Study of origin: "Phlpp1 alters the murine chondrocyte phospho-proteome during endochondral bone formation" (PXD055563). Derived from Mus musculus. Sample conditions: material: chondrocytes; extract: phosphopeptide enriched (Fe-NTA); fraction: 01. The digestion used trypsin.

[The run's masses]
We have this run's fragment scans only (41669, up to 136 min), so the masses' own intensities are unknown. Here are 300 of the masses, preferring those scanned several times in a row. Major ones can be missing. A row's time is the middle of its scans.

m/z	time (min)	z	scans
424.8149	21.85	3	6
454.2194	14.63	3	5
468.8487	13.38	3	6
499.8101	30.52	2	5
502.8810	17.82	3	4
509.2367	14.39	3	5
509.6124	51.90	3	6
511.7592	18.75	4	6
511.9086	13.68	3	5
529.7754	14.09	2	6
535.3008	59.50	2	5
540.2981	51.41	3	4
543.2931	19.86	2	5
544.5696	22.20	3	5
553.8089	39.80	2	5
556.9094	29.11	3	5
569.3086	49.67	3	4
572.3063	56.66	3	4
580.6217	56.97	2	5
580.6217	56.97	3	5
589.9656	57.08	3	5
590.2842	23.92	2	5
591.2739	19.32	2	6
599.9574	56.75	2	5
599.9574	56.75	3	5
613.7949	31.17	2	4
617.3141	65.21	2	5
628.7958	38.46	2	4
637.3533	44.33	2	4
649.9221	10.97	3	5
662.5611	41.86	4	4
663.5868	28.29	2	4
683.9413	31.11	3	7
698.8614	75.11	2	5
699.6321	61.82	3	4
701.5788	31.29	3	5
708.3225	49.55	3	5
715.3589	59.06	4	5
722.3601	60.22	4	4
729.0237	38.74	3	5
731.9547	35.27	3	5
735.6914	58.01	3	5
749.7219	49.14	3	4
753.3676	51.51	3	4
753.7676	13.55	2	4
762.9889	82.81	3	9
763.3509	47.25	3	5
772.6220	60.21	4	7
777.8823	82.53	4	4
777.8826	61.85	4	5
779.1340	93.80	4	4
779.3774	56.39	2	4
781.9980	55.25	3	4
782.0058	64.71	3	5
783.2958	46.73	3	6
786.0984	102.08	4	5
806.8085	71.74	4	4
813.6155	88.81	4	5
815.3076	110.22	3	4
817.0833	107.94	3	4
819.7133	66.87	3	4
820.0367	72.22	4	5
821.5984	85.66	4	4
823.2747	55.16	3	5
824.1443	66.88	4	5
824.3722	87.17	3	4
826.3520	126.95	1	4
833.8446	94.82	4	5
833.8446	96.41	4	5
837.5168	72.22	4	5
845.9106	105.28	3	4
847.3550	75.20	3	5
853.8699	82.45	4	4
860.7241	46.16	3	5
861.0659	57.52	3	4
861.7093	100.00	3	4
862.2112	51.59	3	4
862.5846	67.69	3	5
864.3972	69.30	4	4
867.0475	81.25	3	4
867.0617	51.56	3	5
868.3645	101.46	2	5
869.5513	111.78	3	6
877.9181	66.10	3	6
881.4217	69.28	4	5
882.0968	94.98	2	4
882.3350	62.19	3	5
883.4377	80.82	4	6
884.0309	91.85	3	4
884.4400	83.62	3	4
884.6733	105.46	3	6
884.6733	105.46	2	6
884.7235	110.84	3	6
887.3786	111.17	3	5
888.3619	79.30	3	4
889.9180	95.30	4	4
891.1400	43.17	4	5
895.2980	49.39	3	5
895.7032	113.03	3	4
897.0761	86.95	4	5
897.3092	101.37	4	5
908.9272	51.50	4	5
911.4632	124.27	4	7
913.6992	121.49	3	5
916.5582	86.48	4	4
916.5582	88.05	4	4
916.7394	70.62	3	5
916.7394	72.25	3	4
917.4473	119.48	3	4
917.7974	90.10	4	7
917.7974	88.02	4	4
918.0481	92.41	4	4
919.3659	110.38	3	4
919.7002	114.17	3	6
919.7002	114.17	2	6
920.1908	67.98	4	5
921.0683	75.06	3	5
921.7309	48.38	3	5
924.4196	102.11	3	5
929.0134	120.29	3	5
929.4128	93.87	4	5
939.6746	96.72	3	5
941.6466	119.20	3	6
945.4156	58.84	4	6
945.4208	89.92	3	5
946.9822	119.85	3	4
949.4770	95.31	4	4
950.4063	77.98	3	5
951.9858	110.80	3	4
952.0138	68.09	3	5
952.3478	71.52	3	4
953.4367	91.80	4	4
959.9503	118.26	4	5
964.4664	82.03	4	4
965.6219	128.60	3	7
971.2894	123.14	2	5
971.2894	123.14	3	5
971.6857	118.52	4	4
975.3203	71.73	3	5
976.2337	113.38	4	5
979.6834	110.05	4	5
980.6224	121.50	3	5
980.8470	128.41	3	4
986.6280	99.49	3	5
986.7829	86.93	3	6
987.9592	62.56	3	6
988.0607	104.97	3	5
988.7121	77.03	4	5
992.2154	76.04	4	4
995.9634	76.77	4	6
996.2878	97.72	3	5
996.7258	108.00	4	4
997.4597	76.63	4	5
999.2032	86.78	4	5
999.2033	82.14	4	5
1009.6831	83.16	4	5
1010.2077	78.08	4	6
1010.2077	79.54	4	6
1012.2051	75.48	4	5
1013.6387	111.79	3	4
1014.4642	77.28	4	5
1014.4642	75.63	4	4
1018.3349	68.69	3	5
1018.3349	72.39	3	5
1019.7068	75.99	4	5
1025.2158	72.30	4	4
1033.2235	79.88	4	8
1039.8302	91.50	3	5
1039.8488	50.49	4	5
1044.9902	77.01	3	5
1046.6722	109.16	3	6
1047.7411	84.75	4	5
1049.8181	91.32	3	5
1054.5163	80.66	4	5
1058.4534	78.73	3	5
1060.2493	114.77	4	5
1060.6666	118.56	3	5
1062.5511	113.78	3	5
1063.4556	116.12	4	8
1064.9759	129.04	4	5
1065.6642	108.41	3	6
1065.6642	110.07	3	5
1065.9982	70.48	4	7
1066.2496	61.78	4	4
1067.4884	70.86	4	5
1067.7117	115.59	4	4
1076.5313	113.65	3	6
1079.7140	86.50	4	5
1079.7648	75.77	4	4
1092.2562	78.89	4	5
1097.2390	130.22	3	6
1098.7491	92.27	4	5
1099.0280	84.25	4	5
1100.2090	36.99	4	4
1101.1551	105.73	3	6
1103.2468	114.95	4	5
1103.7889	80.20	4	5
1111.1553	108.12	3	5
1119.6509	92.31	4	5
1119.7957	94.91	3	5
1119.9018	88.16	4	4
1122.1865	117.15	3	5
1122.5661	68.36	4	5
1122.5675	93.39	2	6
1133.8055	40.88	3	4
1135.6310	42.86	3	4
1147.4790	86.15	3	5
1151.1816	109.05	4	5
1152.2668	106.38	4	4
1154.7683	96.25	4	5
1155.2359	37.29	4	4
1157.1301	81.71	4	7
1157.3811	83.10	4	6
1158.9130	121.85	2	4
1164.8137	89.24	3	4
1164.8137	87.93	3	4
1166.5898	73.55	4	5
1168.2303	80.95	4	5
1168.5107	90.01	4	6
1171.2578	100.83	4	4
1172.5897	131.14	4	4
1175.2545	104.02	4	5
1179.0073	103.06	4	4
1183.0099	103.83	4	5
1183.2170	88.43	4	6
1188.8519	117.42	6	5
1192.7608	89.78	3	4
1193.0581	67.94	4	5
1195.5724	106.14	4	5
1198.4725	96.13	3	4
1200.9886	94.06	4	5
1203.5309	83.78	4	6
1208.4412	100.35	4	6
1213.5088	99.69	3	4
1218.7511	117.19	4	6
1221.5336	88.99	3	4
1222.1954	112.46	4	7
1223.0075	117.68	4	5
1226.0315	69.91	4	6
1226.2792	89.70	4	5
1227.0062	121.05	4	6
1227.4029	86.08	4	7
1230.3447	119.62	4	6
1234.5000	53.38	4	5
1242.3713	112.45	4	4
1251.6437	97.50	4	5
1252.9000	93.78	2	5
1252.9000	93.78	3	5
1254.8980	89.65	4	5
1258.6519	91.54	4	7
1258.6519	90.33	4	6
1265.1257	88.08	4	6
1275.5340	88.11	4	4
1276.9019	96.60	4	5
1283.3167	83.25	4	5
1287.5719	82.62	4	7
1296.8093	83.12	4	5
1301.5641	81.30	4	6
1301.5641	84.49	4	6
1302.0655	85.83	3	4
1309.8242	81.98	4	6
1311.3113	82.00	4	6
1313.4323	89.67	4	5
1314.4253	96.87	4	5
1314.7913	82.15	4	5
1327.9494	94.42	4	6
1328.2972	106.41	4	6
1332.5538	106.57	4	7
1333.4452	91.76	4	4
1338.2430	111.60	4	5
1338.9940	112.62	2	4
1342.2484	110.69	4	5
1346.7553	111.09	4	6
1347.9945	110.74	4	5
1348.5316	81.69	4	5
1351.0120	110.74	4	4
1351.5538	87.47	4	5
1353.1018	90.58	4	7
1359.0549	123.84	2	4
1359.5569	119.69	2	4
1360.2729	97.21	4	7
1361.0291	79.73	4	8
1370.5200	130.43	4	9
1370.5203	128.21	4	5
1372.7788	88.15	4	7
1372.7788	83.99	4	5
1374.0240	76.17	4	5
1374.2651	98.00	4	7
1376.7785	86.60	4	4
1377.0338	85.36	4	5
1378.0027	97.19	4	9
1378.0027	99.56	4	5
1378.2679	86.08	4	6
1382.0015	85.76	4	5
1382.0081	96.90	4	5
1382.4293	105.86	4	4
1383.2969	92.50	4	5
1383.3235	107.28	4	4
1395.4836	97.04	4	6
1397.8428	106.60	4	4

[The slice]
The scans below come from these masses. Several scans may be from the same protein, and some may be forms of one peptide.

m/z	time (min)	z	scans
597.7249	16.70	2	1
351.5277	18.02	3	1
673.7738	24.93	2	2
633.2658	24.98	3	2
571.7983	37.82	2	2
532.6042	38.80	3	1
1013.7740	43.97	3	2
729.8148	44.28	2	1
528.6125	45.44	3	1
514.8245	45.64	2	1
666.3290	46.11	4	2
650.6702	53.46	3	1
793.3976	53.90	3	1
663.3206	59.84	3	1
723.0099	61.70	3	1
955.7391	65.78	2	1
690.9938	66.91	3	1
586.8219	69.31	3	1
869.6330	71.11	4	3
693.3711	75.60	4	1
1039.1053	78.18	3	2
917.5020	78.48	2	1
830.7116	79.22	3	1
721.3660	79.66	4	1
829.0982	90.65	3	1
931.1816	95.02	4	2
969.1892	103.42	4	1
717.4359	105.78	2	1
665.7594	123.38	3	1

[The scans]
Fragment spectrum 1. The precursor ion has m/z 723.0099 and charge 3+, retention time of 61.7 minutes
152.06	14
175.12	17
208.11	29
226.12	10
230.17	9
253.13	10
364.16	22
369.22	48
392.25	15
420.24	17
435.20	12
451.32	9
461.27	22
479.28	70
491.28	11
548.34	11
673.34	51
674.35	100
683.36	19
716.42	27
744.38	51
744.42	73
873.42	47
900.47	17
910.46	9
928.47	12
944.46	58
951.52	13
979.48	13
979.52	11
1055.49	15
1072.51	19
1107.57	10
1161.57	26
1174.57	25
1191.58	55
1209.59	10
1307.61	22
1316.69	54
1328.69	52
Peptide: (+304.21)-SSPPASS(+79.97)PQAEAPTGGWR
Probability correct: 70%
Alternatives: (+304.21)-SSPPAS(+79.97)SPQAEAPTGGWR, probability 25%
The site of the modification is ambiguous.
Ions assigned (best match):
175.12: y1
226.12: internal PQ
392.25: b1
461.27: b2-H2O
479.28: b2
548.34: a3
673.34: y6
716.42: a5
744.38: y7
744.42: b5
873.42: y8
900.47: b7-H3PO4
944.46: y9
1055.49: y10-NH3
1072.51: y10

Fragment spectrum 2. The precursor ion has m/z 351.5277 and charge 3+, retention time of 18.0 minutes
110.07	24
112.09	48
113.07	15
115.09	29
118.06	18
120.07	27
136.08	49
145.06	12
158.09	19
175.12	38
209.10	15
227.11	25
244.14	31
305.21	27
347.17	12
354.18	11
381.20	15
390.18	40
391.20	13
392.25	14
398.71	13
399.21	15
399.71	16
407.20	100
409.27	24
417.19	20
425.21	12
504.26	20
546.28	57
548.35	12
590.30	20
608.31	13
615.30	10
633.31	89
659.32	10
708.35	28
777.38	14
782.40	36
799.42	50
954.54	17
Peptide: unknown

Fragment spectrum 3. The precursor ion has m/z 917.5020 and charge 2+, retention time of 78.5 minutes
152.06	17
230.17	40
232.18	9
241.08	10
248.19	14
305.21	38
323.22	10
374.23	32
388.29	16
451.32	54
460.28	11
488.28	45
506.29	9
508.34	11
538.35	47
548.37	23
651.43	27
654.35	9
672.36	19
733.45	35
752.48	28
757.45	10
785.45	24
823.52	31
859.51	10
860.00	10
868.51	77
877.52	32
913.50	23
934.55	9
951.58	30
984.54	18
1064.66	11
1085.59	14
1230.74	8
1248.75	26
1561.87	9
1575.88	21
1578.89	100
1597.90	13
Peptide: (+304.21)-S(+79.97)NPSIQATLSK(+304.21)
Probability correct: 90%
Alternatives: (+304.21)-SNPS(+79.97)IQATLSK(+304.21), probability 10%
The site of the modification is ambiguous.
Ions assigned (best match):
305.21: intact tag
451.32: y1
488.28: b2-H3PO4
538.35: y2
651.43: y3
672.36: b4-H3PO4
752.48: y4
785.45: b5-H3PO4
823.52: y5
868.51: precursor-H3PO4 2+
913.50: b6-H3PO4
934.55: y6-NH3
951.58: y6
984.54: b7-H3PO4
1064.66: y7
1085.59: b8-H3PO4
1230.74: y9-H2O
1248.75: y9

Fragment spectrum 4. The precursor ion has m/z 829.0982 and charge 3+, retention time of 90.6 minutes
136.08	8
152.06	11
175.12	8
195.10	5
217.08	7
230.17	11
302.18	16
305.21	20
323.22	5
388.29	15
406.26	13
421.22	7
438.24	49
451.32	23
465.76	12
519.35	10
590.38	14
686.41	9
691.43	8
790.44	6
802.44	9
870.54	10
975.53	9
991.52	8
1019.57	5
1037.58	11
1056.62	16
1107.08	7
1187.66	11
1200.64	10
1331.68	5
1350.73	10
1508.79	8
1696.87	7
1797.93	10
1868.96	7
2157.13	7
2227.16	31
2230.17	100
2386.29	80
Peptide: (+304.21)-TLATSTSAYMWK(+304.21)PPS(+79.97)R
Probability correct: 99%
Ions assigned:
136.08: Imm-Y
175.12: y1
305.21: intact tag
406.26: b1
438.24: y4-H3PO4
519.35: b2
590.38: b3
691.43: b4
870.54: y5-H3PO4
975.53: b12 2+
991.52: y15-H3PO4 2+
1019.57: b8-H2O
1037.58: b8
1056.62: y6-H3PO4
1187.66: y7-H3PO4
1200.64: b9
1331.68: b10
1350.73: y8-H3PO4
1508.79: y10-H3PO4
1696.87: y12-H3PO4
1797.93: y13-H3PO4
1868.96: y14-H3PO4

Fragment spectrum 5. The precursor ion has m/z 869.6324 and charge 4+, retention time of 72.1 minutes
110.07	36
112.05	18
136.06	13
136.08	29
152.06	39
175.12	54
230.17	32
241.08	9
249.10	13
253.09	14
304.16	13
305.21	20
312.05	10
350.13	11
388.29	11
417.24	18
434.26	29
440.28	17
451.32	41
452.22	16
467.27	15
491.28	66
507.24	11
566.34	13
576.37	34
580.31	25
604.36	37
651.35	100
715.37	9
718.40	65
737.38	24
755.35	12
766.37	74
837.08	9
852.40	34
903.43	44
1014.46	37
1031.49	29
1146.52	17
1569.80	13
Peptide: (+304.21)-EDT(+79.97)C(+57.02)HRTC(+57.02)FSLHLDGN(+0.98)MLDHFSELR
Probability correct: 35%
Alternatives: (+304.21)-EDT(+79.97)C(+57.02)HRTC(+57.02)FSLHLDGNMLDHFSELR isolated at M+1, probability 5%
The extra dalton could be deamidation or an isotope peak.
Ions assigned (best match):
110.07: Imm-H
175.12: y1
305.21: intact tag
417.24: y3
434.26: b1
452.22: y7 2+
651.35: y5
903.43: y7

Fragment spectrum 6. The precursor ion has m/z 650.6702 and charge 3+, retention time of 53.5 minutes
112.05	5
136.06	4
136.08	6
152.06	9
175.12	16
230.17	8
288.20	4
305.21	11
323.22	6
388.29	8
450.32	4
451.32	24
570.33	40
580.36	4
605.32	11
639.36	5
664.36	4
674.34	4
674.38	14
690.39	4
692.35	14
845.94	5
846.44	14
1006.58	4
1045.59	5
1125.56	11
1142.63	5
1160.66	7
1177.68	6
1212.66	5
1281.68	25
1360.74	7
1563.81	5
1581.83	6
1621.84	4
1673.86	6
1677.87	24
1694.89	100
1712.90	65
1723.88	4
Peptide: (+304.21)-GEGGSPGPIRS(+79.97)PGQIR isolated at M+1
Probability correct: 95%
Ions assigned:
175.12: y1
288.20: y2
305.21: intact tag
570.33: y5
605.32: b4
639.36: y6-H3PO4
664.36: a5
674.34: b5-H2O
692.35: b5
1212.66: b10
1281.68: b11-H3PO4
1360.74: y14-H3PO4
1563.81: b14-H3PO4

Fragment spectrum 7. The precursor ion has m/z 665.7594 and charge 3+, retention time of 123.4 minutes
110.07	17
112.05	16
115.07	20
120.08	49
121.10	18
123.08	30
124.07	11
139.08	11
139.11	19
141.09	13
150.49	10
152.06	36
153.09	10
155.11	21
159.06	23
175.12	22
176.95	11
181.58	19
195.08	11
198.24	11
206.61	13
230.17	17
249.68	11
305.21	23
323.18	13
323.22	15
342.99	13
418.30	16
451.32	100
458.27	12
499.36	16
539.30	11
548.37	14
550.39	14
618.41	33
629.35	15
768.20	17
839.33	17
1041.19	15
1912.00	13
Peptide: not identified

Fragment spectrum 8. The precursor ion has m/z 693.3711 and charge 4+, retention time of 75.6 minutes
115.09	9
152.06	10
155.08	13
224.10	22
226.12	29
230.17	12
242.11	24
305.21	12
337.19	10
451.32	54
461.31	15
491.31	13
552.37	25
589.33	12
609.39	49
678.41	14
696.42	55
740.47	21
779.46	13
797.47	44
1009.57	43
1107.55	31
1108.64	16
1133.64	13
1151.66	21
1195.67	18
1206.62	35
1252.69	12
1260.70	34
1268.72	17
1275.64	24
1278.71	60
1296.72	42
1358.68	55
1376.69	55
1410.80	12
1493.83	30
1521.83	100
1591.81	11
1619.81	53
Peptide: (+304.21)-RPLS(+79.97)GPDVSTPQPGSLTSGTK(+304.21)
Probability correct: 99%
Ions assigned:
155.08: internal GP
224.10: internal PGS-H2O
226.12: internal PQ
242.11: internal PGS
305.21: intact tag
451.32: y1
461.31: b1
552.37: y2
609.39: y3
678.41: y4-H2O
696.42: y4
740.47: b4-H3PO4
779.46: y5-H2O
797.47: y5
1009.57: b7-H3PO4
1107.55: b7
1108.64: b8-H3PO4
1133.64: y9-H2O
1151.66: y9
1195.67: b9-H3PO4
1206.62: b8
1275.64: b9-H2O
1296.72: b10-H3PO4
1376.69: b10-H2O
1521.83: b12-H3PO4
1591.81: a12
1619.81: b12

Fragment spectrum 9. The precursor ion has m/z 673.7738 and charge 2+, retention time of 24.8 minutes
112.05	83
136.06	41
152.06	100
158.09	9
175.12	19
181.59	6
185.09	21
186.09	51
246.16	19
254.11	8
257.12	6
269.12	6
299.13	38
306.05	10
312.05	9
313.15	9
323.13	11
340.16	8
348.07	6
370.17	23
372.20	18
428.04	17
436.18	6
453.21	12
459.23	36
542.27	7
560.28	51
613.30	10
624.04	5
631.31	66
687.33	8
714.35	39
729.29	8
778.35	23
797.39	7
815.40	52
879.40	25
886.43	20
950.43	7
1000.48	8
Peptide: (+42.01)-AANATM(+15.99)ATSGS(+79.97)AR
Probability correct: 75%
Alternatives: (+42.01)-AANATM(+15.99)ATS(+79.97)GSAR, probability 20%
The site of the modification is ambiguous.
Ions assigned (best match):
158.09: y1-NH3
175.12: y1
185.09: b2
186.09: internal AN
246.16: y2
257.12: internal ANA
299.13: b3
370.17: b4
372.20: y4-H3PO4
453.21: b5-H2O
459.23: y5-H3PO4
560.28: y6-H3PO4
631.31: y7-H3PO4
729.29: y7
778.35: y8-H3PO4
879.40: y9-H3PO4
950.43: y10-H3PO4

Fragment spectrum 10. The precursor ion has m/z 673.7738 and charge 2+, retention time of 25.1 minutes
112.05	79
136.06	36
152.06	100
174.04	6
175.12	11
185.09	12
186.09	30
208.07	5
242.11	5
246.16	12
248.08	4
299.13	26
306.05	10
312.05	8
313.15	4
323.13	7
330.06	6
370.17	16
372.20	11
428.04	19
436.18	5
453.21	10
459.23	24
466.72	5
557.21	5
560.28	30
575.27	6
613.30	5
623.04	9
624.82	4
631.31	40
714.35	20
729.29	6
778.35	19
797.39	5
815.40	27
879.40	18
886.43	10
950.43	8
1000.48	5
Peptide: (+42.01)-AANATM(+15.99)ATSGS(+79.97)AR
Probability correct: 90%
Alternatives: (+42.01)-AANATM(+15.99)ATS(+79.97)GSAR, probability 10%
The site of the modification is ambiguous.
Ions assigned (best match):
175.12: y1
185.09: b2
246.16: y2
299.13: b3
370.17: b4
372.20: y4-H3PO4
453.21: b5-H2O
459.23: y5-H3PO4
557.21: y5
560.28: y6-H3PO4
631.31: y7-H3PO4
729.29: y7
778.35: y8-H3PO4
879.40: y9-H3PO4
950.43: y10-H3PO4

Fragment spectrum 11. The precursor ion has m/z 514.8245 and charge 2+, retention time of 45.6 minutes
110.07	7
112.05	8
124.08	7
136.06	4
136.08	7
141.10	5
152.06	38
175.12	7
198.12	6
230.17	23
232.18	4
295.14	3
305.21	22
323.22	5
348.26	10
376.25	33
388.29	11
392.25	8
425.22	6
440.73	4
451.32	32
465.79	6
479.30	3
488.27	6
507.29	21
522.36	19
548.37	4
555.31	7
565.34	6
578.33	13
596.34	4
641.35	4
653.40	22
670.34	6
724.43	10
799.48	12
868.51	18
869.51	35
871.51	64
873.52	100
Peptide: (+304.21)-ALHSALL
Probability correct: 30%
Alternatives: (+304.21)-ALHSALI, probability 30%
Mass alone cannot separate the I and L versions.
Ions assigned (best match):
110.07: Imm-H
305.21: intact tag
348.26: a1
376.25: b1
653.40: y6

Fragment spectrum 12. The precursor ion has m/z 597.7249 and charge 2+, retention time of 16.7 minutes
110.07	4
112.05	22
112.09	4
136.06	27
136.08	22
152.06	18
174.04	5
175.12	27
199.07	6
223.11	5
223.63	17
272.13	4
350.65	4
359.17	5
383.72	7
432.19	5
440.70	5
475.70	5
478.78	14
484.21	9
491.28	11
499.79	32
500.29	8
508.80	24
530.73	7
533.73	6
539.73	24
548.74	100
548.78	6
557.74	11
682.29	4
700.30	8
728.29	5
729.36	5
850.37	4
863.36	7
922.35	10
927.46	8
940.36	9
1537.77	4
Peptide: (+42.01)-SSYSS(+79.97)DRDR
Probability correct: 65%
Alternatives: (+42.01)-SSYS(+79.97)SDRDR, probability 35%
The site of the modification is ambiguous.
Ions assigned (best match):
112.09: Imm-R-NH3
136.08: Imm-Y
175.12: y1
199.07: b2-H2O
272.13: y2-H2O
359.17: y6-H3PO4 2+
440.70: y7-H3PO4 2+
484.21: y8-H3PO4 2+
548.74: precursor-H3PO4 2+
922.35: b8-H3PO4

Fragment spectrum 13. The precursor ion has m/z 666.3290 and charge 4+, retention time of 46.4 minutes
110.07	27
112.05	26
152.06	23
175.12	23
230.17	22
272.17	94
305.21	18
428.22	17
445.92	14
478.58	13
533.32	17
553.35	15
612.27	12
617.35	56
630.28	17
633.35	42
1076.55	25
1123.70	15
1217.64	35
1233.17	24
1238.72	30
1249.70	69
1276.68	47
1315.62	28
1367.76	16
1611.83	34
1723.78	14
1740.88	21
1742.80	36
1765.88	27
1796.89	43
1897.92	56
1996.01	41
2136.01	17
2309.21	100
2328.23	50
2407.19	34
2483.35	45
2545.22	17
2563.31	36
Peptide: (+304.21)-AADEK(+304.21)GS(+79.97)PRT(+79.97)EDEGK(+304.21)
Probability correct: 60%
Ions assigned:
305.21: intact tag
1217.64: y8-H3PO4
1249.70: b7-H3PO4
1315.62: y8

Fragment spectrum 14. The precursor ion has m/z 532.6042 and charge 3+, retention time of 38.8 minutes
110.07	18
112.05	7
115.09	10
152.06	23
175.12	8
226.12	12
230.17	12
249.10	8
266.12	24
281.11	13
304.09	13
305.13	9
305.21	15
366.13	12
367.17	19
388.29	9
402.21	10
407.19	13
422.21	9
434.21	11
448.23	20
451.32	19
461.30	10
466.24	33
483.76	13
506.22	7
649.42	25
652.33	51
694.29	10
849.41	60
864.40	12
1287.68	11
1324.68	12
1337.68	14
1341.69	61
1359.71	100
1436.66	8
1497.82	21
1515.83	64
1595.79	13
Peptide: (+304.21)-DWNEELQTTR
Probability correct: 60%
Ions assigned:
175.12: y1
305.21: intact tag
849.41: b4
1595.79: precursor

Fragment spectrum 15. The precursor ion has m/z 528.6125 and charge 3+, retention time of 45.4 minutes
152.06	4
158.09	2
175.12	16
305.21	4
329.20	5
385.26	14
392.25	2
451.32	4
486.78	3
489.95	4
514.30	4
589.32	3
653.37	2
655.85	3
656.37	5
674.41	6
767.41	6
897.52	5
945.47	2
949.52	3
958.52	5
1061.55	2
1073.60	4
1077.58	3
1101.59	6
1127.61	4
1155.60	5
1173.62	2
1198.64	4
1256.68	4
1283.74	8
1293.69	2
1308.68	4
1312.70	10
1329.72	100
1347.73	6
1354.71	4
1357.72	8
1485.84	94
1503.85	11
Peptide: (+304.21)-SQS(+79.97)LNREPLR
Probability correct: 90%
Alternatives: (+304.21)-S(+79.97)QSLNREPLR, probability 10%
The site of the modification is ambiguous.
Ions assigned (best match):
158.09: y1-NH3
175.12: y1
305.21: intact tag
385.26: y3
392.25: b1
486.78: b6-H3PO4 2+
514.30: y4
589.32: b3-H3PO4
653.37: y5-NH3
656.37: b9-H3PO4 2+
767.41: y6-NH3
897.52: y7
1101.59: b7-H3PO4
1198.64: b8-H3PO4

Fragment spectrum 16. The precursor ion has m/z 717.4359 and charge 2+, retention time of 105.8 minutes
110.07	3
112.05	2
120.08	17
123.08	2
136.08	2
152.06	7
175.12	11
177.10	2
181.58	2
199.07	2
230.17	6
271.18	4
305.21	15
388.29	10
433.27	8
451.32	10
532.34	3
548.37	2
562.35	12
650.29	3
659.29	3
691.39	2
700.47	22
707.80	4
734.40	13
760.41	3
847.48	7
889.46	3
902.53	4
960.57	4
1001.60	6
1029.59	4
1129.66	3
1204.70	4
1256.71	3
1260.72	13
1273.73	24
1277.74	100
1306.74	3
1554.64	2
Peptide: (+304.21)-QVSDLISVLR
Probability correct: 99%
Ions assigned:
175.12: y1
271.18: y2-NH3
305.21: intact tag
433.27: b1
532.34: b2
700.47: y6
734.40: b4
847.48: b5
902.53: y8
960.57: b6
1001.60: y9
1029.59: b7-H2O

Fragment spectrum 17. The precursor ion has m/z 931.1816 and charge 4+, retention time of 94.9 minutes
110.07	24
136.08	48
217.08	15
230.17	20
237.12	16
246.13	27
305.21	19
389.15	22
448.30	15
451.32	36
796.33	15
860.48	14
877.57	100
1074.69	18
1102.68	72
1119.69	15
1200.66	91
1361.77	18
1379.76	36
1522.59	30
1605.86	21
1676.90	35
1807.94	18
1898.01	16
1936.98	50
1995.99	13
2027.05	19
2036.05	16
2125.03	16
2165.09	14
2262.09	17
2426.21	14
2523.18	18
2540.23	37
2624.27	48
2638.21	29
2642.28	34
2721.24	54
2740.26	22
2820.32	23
Peptide: no peptide assigned

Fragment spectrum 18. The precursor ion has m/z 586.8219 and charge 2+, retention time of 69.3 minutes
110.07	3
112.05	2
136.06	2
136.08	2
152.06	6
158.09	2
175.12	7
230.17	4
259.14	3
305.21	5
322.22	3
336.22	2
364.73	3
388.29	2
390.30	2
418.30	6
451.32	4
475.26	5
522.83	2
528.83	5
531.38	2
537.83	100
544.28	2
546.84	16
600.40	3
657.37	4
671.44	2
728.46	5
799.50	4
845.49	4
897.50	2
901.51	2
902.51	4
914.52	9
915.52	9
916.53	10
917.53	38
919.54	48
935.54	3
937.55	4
Peptide: (+304.21)-LLS(+79.97)AGATR
Probability correct: 99%
Ions assigned:
158.09: y1-NH3
175.12: y1
259.14: y2-NH3
305.21: intact tag
390.30: a1
418.30: b1
475.26: y5
531.38: b2
537.83: precursor-H3PO4 2+
544.28: y6-H3PO4
600.40: b3-H3PO4
657.37: y7-H3PO4
671.44: b4-H3PO4
728.46: b5-H3PO4
799.50: b6-H3PO4

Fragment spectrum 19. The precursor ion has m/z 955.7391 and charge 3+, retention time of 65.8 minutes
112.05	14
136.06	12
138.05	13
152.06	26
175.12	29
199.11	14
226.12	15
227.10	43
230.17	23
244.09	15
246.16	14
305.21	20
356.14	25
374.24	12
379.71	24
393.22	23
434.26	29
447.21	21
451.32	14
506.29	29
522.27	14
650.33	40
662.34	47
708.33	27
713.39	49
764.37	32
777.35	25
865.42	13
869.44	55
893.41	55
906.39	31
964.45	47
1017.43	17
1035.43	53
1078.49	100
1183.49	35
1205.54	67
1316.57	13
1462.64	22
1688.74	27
Peptide: (+304.21)-ESENEANPEEQGLEES(+79.97)GEEFAR isolated at M+1
Probability correct: 99%
Ions assigned:
175.12: y1
199.11: internal PE-CO
227.10: internal PE
244.09: internal EN
246.16: y2
305.21: intact tag
356.14: internal PEE
393.22: y3
434.26: b1
522.27: y4
650.33: b3
708.33: y6
764.37: b4
777.35: y7-H3PO4
865.42: a5
893.41: b5
906.39: y8-H3PO4
964.45: b6
1035.43: y9-H3PO4
1078.49: b7
1205.54: y11-H3PO4
1462.64: y13-H3PO4
1688.74: y15-H3PO4

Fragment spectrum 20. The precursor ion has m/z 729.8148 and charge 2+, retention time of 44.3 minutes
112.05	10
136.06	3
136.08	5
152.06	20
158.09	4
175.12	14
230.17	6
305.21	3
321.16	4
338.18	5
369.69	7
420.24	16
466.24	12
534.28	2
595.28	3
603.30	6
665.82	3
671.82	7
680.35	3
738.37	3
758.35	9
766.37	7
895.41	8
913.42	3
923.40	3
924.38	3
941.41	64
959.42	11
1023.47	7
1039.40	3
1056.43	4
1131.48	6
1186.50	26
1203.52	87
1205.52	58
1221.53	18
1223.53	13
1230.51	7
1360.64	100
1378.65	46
Peptide: (+304.21)-DGGS(+79.97)YEQYR
Probability correct: 99%
Ions assigned:
136.08: Imm-Y
158.09: y1-NH3
175.12: y1
305.21: intact tag
321.16: y2-NH3
338.18: y2
420.24: b1
466.24: y3
534.28: b3
595.28: y4
603.30: b4-H3PO4
758.35: y5
766.37: b5-H3PO4
895.41: b6-H3PO4
941.41: y8-H3PO4
1023.47: b7-H3PO4

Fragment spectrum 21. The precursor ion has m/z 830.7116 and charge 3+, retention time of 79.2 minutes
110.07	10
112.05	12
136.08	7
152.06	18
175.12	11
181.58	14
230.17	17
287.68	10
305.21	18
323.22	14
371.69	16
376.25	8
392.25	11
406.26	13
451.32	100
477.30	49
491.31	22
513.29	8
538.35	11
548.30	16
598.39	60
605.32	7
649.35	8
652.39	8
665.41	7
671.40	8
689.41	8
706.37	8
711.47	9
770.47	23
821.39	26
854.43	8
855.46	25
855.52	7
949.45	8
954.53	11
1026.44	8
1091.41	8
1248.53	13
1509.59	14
Peptide: (+304.21)-AGDTGDQS(+79.97)DDSSDGSLFK(+304.21)
Probability correct: 80%
Alternatives: (+304.21)-AGDTGDQSDDSS(+79.97)DGSLFK(+304.21), probability 10%; (+304.21)-AGDTGDQSDDS(+79.97)SDGSLFK(+304.21), probability 10%
The site of the modification is ambiguous.
Ions assigned (best match):
305.21: intact tag
376.25: b1
451.32: y1
548.30: b3
598.39: y2
649.35: b4
706.37: b5
711.47: y3
821.39: b6
855.52: y5
949.45: b7
1248.53: b10-H3PO4

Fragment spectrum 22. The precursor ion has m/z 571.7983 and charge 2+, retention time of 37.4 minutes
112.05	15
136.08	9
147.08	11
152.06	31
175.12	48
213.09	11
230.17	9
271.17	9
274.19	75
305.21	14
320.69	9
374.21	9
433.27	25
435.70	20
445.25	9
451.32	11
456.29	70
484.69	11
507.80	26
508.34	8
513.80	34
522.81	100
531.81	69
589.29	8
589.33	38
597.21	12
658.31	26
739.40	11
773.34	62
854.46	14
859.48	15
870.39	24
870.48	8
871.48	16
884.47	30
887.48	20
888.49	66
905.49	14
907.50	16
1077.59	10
Peptide: (+304.21)-QSS(+79.97)PALR
Probability correct: 85%
Alternatives: (+304.21)-QS(+79.97)SPALR, probability 10%
The site of the modification is ambiguous.
Ions assigned (best match):
175.12: y1
271.17: y2-NH3
305.21: intact tag
433.27: b1
456.29: y4
522.81: precursor-H3PO4 2+
589.33: b3-H3PO4

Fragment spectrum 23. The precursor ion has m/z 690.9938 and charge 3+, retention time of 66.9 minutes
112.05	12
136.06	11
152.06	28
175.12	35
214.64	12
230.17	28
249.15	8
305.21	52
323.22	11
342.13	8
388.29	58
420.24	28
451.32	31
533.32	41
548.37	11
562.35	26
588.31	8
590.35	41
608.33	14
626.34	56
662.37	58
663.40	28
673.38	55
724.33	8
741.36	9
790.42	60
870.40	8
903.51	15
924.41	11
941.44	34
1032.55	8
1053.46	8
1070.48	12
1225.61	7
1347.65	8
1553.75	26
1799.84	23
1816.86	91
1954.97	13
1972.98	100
Peptide: (+304.21)-DLEQLEAEDES(+79.97)PRR
Probability correct: 99%
Ions assigned:
175.12: y1
214.64: y3 2+
249.15: y4-H3PO4 2+
305.21: intact tag
420.24: b1
533.32: b2
626.34: y5-H3PO4
662.37: b3
741.36: y6-H3PO4
790.42: b4
870.40: y7-H3PO4
903.51: b5
941.44: y8-H3PO4
1032.55: b6
1070.48: y9-H3PO4
1347.65: b9
1553.75: y13-H3PO4

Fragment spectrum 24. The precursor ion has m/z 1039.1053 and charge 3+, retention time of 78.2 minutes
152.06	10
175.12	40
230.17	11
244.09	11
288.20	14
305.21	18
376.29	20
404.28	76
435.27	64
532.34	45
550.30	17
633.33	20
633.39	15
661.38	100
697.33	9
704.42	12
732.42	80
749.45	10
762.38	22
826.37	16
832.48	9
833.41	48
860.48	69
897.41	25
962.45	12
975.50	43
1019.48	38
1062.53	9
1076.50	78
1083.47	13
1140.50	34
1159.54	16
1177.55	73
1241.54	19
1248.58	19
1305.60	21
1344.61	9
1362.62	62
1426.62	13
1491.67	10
Peptide: (+304.21)-VQEAQDSDSDT(+79.97)EGGATGGEAEM(+15.99)DFLR
Probability correct: 60%
Alternatives: (+304.21)-VQEAQDSDS(+79.97)DTEGGATGGEAEM(+15.99)DFLR, probability 40%
The site of the modification is ambiguous.
Ions assigned (best match):
175.12: y1
244.09: internal QD
288.20: y2
305.21: intact tag
376.29: a1
404.28: b1
435.27: y3
532.34: b2
550.30: y4
633.33: y5-CH4SO
633.39: a3
661.38: b3
697.33: y5
704.42: a4
732.42: b4
762.38: y6-CH4SO
826.37: y6
832.48: a5
833.41: y7-CH4SO
860.48: b5
897.41: y7
962.45: y8-CH4SO
975.50: b6
1019.48: y9-CH4SO
1062.53: b7
1076.50: y10-CH4SO
1083.47: y9
1140.50: y10
1159.54: b8-H2O
1177.55: y11-CH4SO
1241.54: y11
1248.58: y12-CH4SO
1305.60: y13-CH4SO
1362.62: y14-CH4SO
1426.62: y14
1491.67: y15-CH4SO

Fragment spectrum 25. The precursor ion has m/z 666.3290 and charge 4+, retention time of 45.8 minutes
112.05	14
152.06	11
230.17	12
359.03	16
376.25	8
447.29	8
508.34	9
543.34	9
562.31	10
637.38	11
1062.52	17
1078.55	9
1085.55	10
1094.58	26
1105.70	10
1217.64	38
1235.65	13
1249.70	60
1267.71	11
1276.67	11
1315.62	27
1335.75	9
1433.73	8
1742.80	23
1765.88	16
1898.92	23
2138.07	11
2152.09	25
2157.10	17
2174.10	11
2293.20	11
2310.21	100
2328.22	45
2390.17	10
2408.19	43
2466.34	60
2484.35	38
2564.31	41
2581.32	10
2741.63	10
Peptide: (+304.21)-AADEK(+304.21)GS(+79.97)PRT(+79.97)EDEGK(+304.21)
Probability correct: 90%
Ions assigned:
376.25: b1
447.29: b2
508.34: y2
562.31: b3
637.38: y3
1217.64: y8-H3PO4
1249.70: b7-H3PO4
1315.62: y8

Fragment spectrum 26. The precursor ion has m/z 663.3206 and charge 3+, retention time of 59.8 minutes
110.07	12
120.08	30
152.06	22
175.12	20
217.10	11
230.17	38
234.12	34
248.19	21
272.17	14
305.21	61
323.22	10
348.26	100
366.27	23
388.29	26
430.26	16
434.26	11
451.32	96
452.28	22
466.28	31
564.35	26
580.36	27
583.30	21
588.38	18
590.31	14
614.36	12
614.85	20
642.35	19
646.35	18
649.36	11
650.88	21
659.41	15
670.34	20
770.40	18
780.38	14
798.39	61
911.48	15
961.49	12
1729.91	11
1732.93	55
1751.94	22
Peptide: (+304.21)-YDSQLSS(+79.97)NEEK(+304.21)
Probability correct: 50%
Alternatives: (+304.21)-YDSQLS(+79.97)SNEEK(+304.21), probability 50%
The site of the modification is ambiguous.
Ions assigned (best match):
305.21: intact tag
451.32: y1
580.36: y2
583.30: b2
670.34: b3
770.40: a4
780.38: b4-H2O
798.39: b4
911.48: b5

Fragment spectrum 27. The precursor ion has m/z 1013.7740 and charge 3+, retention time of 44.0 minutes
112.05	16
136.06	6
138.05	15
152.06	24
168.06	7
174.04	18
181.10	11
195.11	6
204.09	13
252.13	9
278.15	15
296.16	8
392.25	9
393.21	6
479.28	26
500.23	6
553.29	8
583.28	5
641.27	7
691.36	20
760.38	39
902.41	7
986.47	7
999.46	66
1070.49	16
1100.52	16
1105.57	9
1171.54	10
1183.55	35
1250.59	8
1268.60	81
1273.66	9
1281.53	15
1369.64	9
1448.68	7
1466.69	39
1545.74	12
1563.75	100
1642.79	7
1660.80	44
Peptide: (+304.21)-SSPDS(+79.97)PENT(+79.97)PPPTPTAPSSGSQHSGR
Probability correct: 99%
Ions assigned:
195.11: internal PP
278.15: internal PPT-H2O
296.16: internal PPT
392.25: b1
393.21: internal PPPT
479.28: b2
500.23: y10 2+
691.36: b4
760.38: b5-H3PO4
902.41: y9
986.47: b7-H3PO4
999.46: y10
1070.49: y11
1100.52: b8-H3PO4
1171.54: y12
1250.59: y13-H2O
1268.60: y13
1281.53: b9-H3PO4
1369.64: y14
1448.68: y15-H2O
1466.69: y15
1545.74: y16-H2O
1563.75: y16
1642.79: y17-H2O
1660.80: y17

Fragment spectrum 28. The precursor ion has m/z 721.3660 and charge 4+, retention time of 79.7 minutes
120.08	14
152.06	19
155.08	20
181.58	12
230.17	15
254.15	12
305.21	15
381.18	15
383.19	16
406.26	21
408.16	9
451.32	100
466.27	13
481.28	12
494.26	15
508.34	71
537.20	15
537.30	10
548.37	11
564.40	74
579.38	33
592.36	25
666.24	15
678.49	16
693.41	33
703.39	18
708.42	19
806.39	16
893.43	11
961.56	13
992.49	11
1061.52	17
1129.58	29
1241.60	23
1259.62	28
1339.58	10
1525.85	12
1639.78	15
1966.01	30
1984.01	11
Peptide: (+304.21)-SQGGGDSVS(+79.97)PTPPEGLAPGVEAGK(+304.21)
Probability correct: 85%
Ions assigned:
155.08: internal PG
254.15: internal PGV
305.21: intact tag
381.18: internal PPEG
383.19: internal PGVE
451.32: y1
481.28: y7 2+
494.26: internal PPEGL
508.34: y2
579.38: y3
708.42: y4
806.39: b6
893.43: b7
961.56: y7
992.49: b8
1061.52: b9-H3PO4
1259.62: b11-H3PO4
1339.58: b11-H2O
1525.85: y13
1639.78: b15-H3PO4

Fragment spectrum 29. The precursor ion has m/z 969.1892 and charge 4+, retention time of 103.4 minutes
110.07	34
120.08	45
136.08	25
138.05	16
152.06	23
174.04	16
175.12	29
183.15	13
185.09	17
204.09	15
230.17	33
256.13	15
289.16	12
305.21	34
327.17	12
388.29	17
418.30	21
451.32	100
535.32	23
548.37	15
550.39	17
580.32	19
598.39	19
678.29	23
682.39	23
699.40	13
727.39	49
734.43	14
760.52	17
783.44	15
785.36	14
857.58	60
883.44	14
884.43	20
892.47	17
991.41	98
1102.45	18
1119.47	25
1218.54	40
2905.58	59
Peptide: (+304.21)-SSTFSS(+79.97)FDNDIENHLIGGHNVVQPTDMEENR
Probability correct: 45%
Alternatives: (+304.21)-SSTFS(+79.97)SFDNDIENHLIGGHNVVQPTDMEENR, probability 40%
The site of the modification is ambiguous.
Ions assigned (best match):
110.07: Imm-H
120.08: Imm-F
175.12: y1
289.16: y2
305.21: intact tag
327.17: internal QPT
580.32: b3
678.29: y5
699.40: a4
727.39: b4
883.44: b6-H3PO4
991.41: y8
1102.45: y9-NH3
1119.47: y9
1218.54: y10

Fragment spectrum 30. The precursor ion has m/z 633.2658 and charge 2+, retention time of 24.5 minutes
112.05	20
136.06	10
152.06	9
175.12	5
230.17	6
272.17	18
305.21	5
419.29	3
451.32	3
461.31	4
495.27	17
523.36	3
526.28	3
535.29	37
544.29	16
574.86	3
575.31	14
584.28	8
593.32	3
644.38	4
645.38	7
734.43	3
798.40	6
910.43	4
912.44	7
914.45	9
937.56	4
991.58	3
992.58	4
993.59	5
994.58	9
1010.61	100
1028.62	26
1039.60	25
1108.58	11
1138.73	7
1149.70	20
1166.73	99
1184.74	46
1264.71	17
Peptide: (+304.21)-GSGS(+79.97)PGS(+79.97)PR
Probability correct: 70%
Alternatives: (+304.21)-GS(+79.97)GSPGS(+79.97)PR, probability 20%
The site of the modification is ambiguous.
Ions assigned (best match):
175.12: y1
272.17: y2
305.21: intact tag
495.27: y5-H3PO4
575.31: b4-H3PO4
584.28: precursor-H3PO4 2+

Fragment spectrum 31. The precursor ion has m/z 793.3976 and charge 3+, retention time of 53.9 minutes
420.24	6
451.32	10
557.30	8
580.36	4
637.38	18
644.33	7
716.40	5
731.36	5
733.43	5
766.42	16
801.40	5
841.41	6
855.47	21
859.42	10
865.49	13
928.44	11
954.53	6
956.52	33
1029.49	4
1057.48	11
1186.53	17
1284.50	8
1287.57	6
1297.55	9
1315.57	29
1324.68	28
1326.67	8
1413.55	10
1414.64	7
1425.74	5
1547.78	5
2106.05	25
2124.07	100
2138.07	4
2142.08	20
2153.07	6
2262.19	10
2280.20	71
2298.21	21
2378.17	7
Peptide: (+304.21)-QGSRPGS(+79.97)PGSEVPAASVTGPR
Probability correct: 90%
Ions assigned:
716.40: b4-NH3
733.43: b4
855.47: y9
954.53: y10
956.52: b7-H3PO4
1324.68: y14
1326.67: b11-H3PO4
1425.74: b12-H3PO4
1547.78: y17-H3PO4
2106.05: b20-H3PO4
2378.17: precursor

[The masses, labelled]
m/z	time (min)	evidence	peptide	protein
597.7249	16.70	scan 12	(+42.01)-SSYSS(+79.97)DRDR (site uncertain)	Ddx5
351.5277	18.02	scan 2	unlabelled	-
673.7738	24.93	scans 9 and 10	(+42.01)-AANATM(+15.99)ATSGS(+79.97)AR (site uncertain)	Eif4a3
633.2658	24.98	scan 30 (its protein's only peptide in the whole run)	(+304.21)-GSGS(+79.97)PGS(+79.97)PR (site uncertain)	Cdan1 (rests on one peptide)
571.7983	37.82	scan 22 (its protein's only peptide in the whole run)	(+304.21)-QSS(+79.97)PALR (site uncertain)	Prr14 (rests on one peptide)
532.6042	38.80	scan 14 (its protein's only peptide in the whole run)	(+304.21)-DWNEELQTTR (uncertain)	Cluh, if the peptide is right (rests on one peptide)
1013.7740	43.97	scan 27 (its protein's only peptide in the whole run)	(+304.21)-SSPDS(+79.97)PENT(+79.97)PPPTPTAPSSGSQHSGR	Supt3 (rests on one peptide)
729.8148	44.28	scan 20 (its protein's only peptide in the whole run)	(+304.21)-DGGS(+79.97)YEQYR	Sulf2 (rests on one peptide)
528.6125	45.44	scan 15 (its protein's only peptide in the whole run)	(+304.21)-SQS(+79.97)LNREPLR (site uncertain)	Lca5 (rests on one peptide)
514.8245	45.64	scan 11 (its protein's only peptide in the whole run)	(+304.21)-ALHSALL (only a guess)	Il1rl1, if the peptide is right (rests on one peptide)
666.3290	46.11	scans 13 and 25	(+304.21)-AADEK(+304.21)GS(+79.97)PRT(+79.97)EDEGK(+304.21)	Srek1
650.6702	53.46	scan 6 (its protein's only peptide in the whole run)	(+304.21)-GEGGSPGPIRS(+79.97)PGQIR isolated at M+1	Lca5 (rests on one peptide)
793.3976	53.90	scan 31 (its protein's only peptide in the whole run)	(+304.21)-QGSRPGS(+79.97)PGSEVPAASVTGPR	Wdr90 (rests on one peptide)
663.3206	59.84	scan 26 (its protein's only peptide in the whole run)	(+304.21)-YDSQLSS(+79.97)NEEK(+304.21) (site uncertain)	Slc39a6 (rests on one peptide)
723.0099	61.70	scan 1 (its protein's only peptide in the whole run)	(+304.21)-SSPPASS(+79.97)PQAEAPTGGWR (site uncertain)	GRK6 (rests on one peptide)
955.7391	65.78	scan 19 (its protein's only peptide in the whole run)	(+304.21)-ESENEANPEEQGLEES(+79.97)GEEFAR isolated at M+1	Fam114a1 (rests on one peptide)
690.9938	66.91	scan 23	(+304.21)-DLEQLEAEDES(+79.97)PRR	Abr
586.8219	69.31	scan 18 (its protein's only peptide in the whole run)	(+304.21)-LLS(+79.97)AGATR	Prps1 (rests on one peptide)
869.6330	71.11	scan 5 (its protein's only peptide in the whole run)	(+304.21)-EDT(+79.97)C(+57.02)HRTC(+57.02)FSLHLDGN(+0.98)MLDHFSELR (only a guess)	Cluh, if the peptide is right (rests on one peptide)
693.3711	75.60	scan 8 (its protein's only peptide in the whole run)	(+304.21)-RPLS(+79.97)GPDVSTPQPGSLTSGTK(+304.21)	Pak4 (rests on one peptide)
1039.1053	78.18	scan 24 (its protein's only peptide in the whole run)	(+304.21)-VQEAQDSDSDT(+79.97)EGGATGGEAEM(+15.99)DFLR (site uncertain)	Sirt2 (rests on one peptide)
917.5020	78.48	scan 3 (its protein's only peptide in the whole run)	(+304.21)-S(+79.97)NPSIQATLSK(+304.21) (site uncertain)	Crtc3 (rests on one peptide)
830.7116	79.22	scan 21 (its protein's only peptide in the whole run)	(+304.21)-AGDTGDQS(+79.97)DDSSDGSLFK(+304.21) (site uncertain)	Taf1d (rests on one peptide)
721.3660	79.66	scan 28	(+304.21)-SQGGGDSVS(+79.97)PTPPEGLAPGVEAGK(+304.21)	Abr
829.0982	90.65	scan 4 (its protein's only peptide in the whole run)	(+304.21)-TLATSTSAYMWK(+304.21)PPS(+79.97)R	Fyco1 (rests on one peptide)
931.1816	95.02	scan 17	unlabelled	-
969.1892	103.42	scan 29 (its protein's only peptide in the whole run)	(+304.21)-SSTFSS(+79.97)FDNDIENHLIGGHNVVQPTDMEENR (site uncertain)	Tbc1d1 (rests on one peptide)
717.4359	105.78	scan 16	(+304.21)-QVSDLISVLR	Ddx5
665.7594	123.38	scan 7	unlabelled	-

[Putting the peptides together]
- Scans 6 and 15: 2 peptides of Lebercilin (Lca5, Q80ST9). These scans cover residues 88-97 and 533-548 of its 704 residues.
- Scans 12 and 16: 2 peptides of Probable ATP-dependent RNA helicase DDX5 (Ddx5, Q61656). These scans cover residues 2-10 and 452-461 of its 614 residues.
- Scans 23 and 28: 2 peptides of Active breakpoint cluster region-related protein (Abr, A0A571BG95). These scans cover residues 286-299 and 390-413 of its 1185 residues.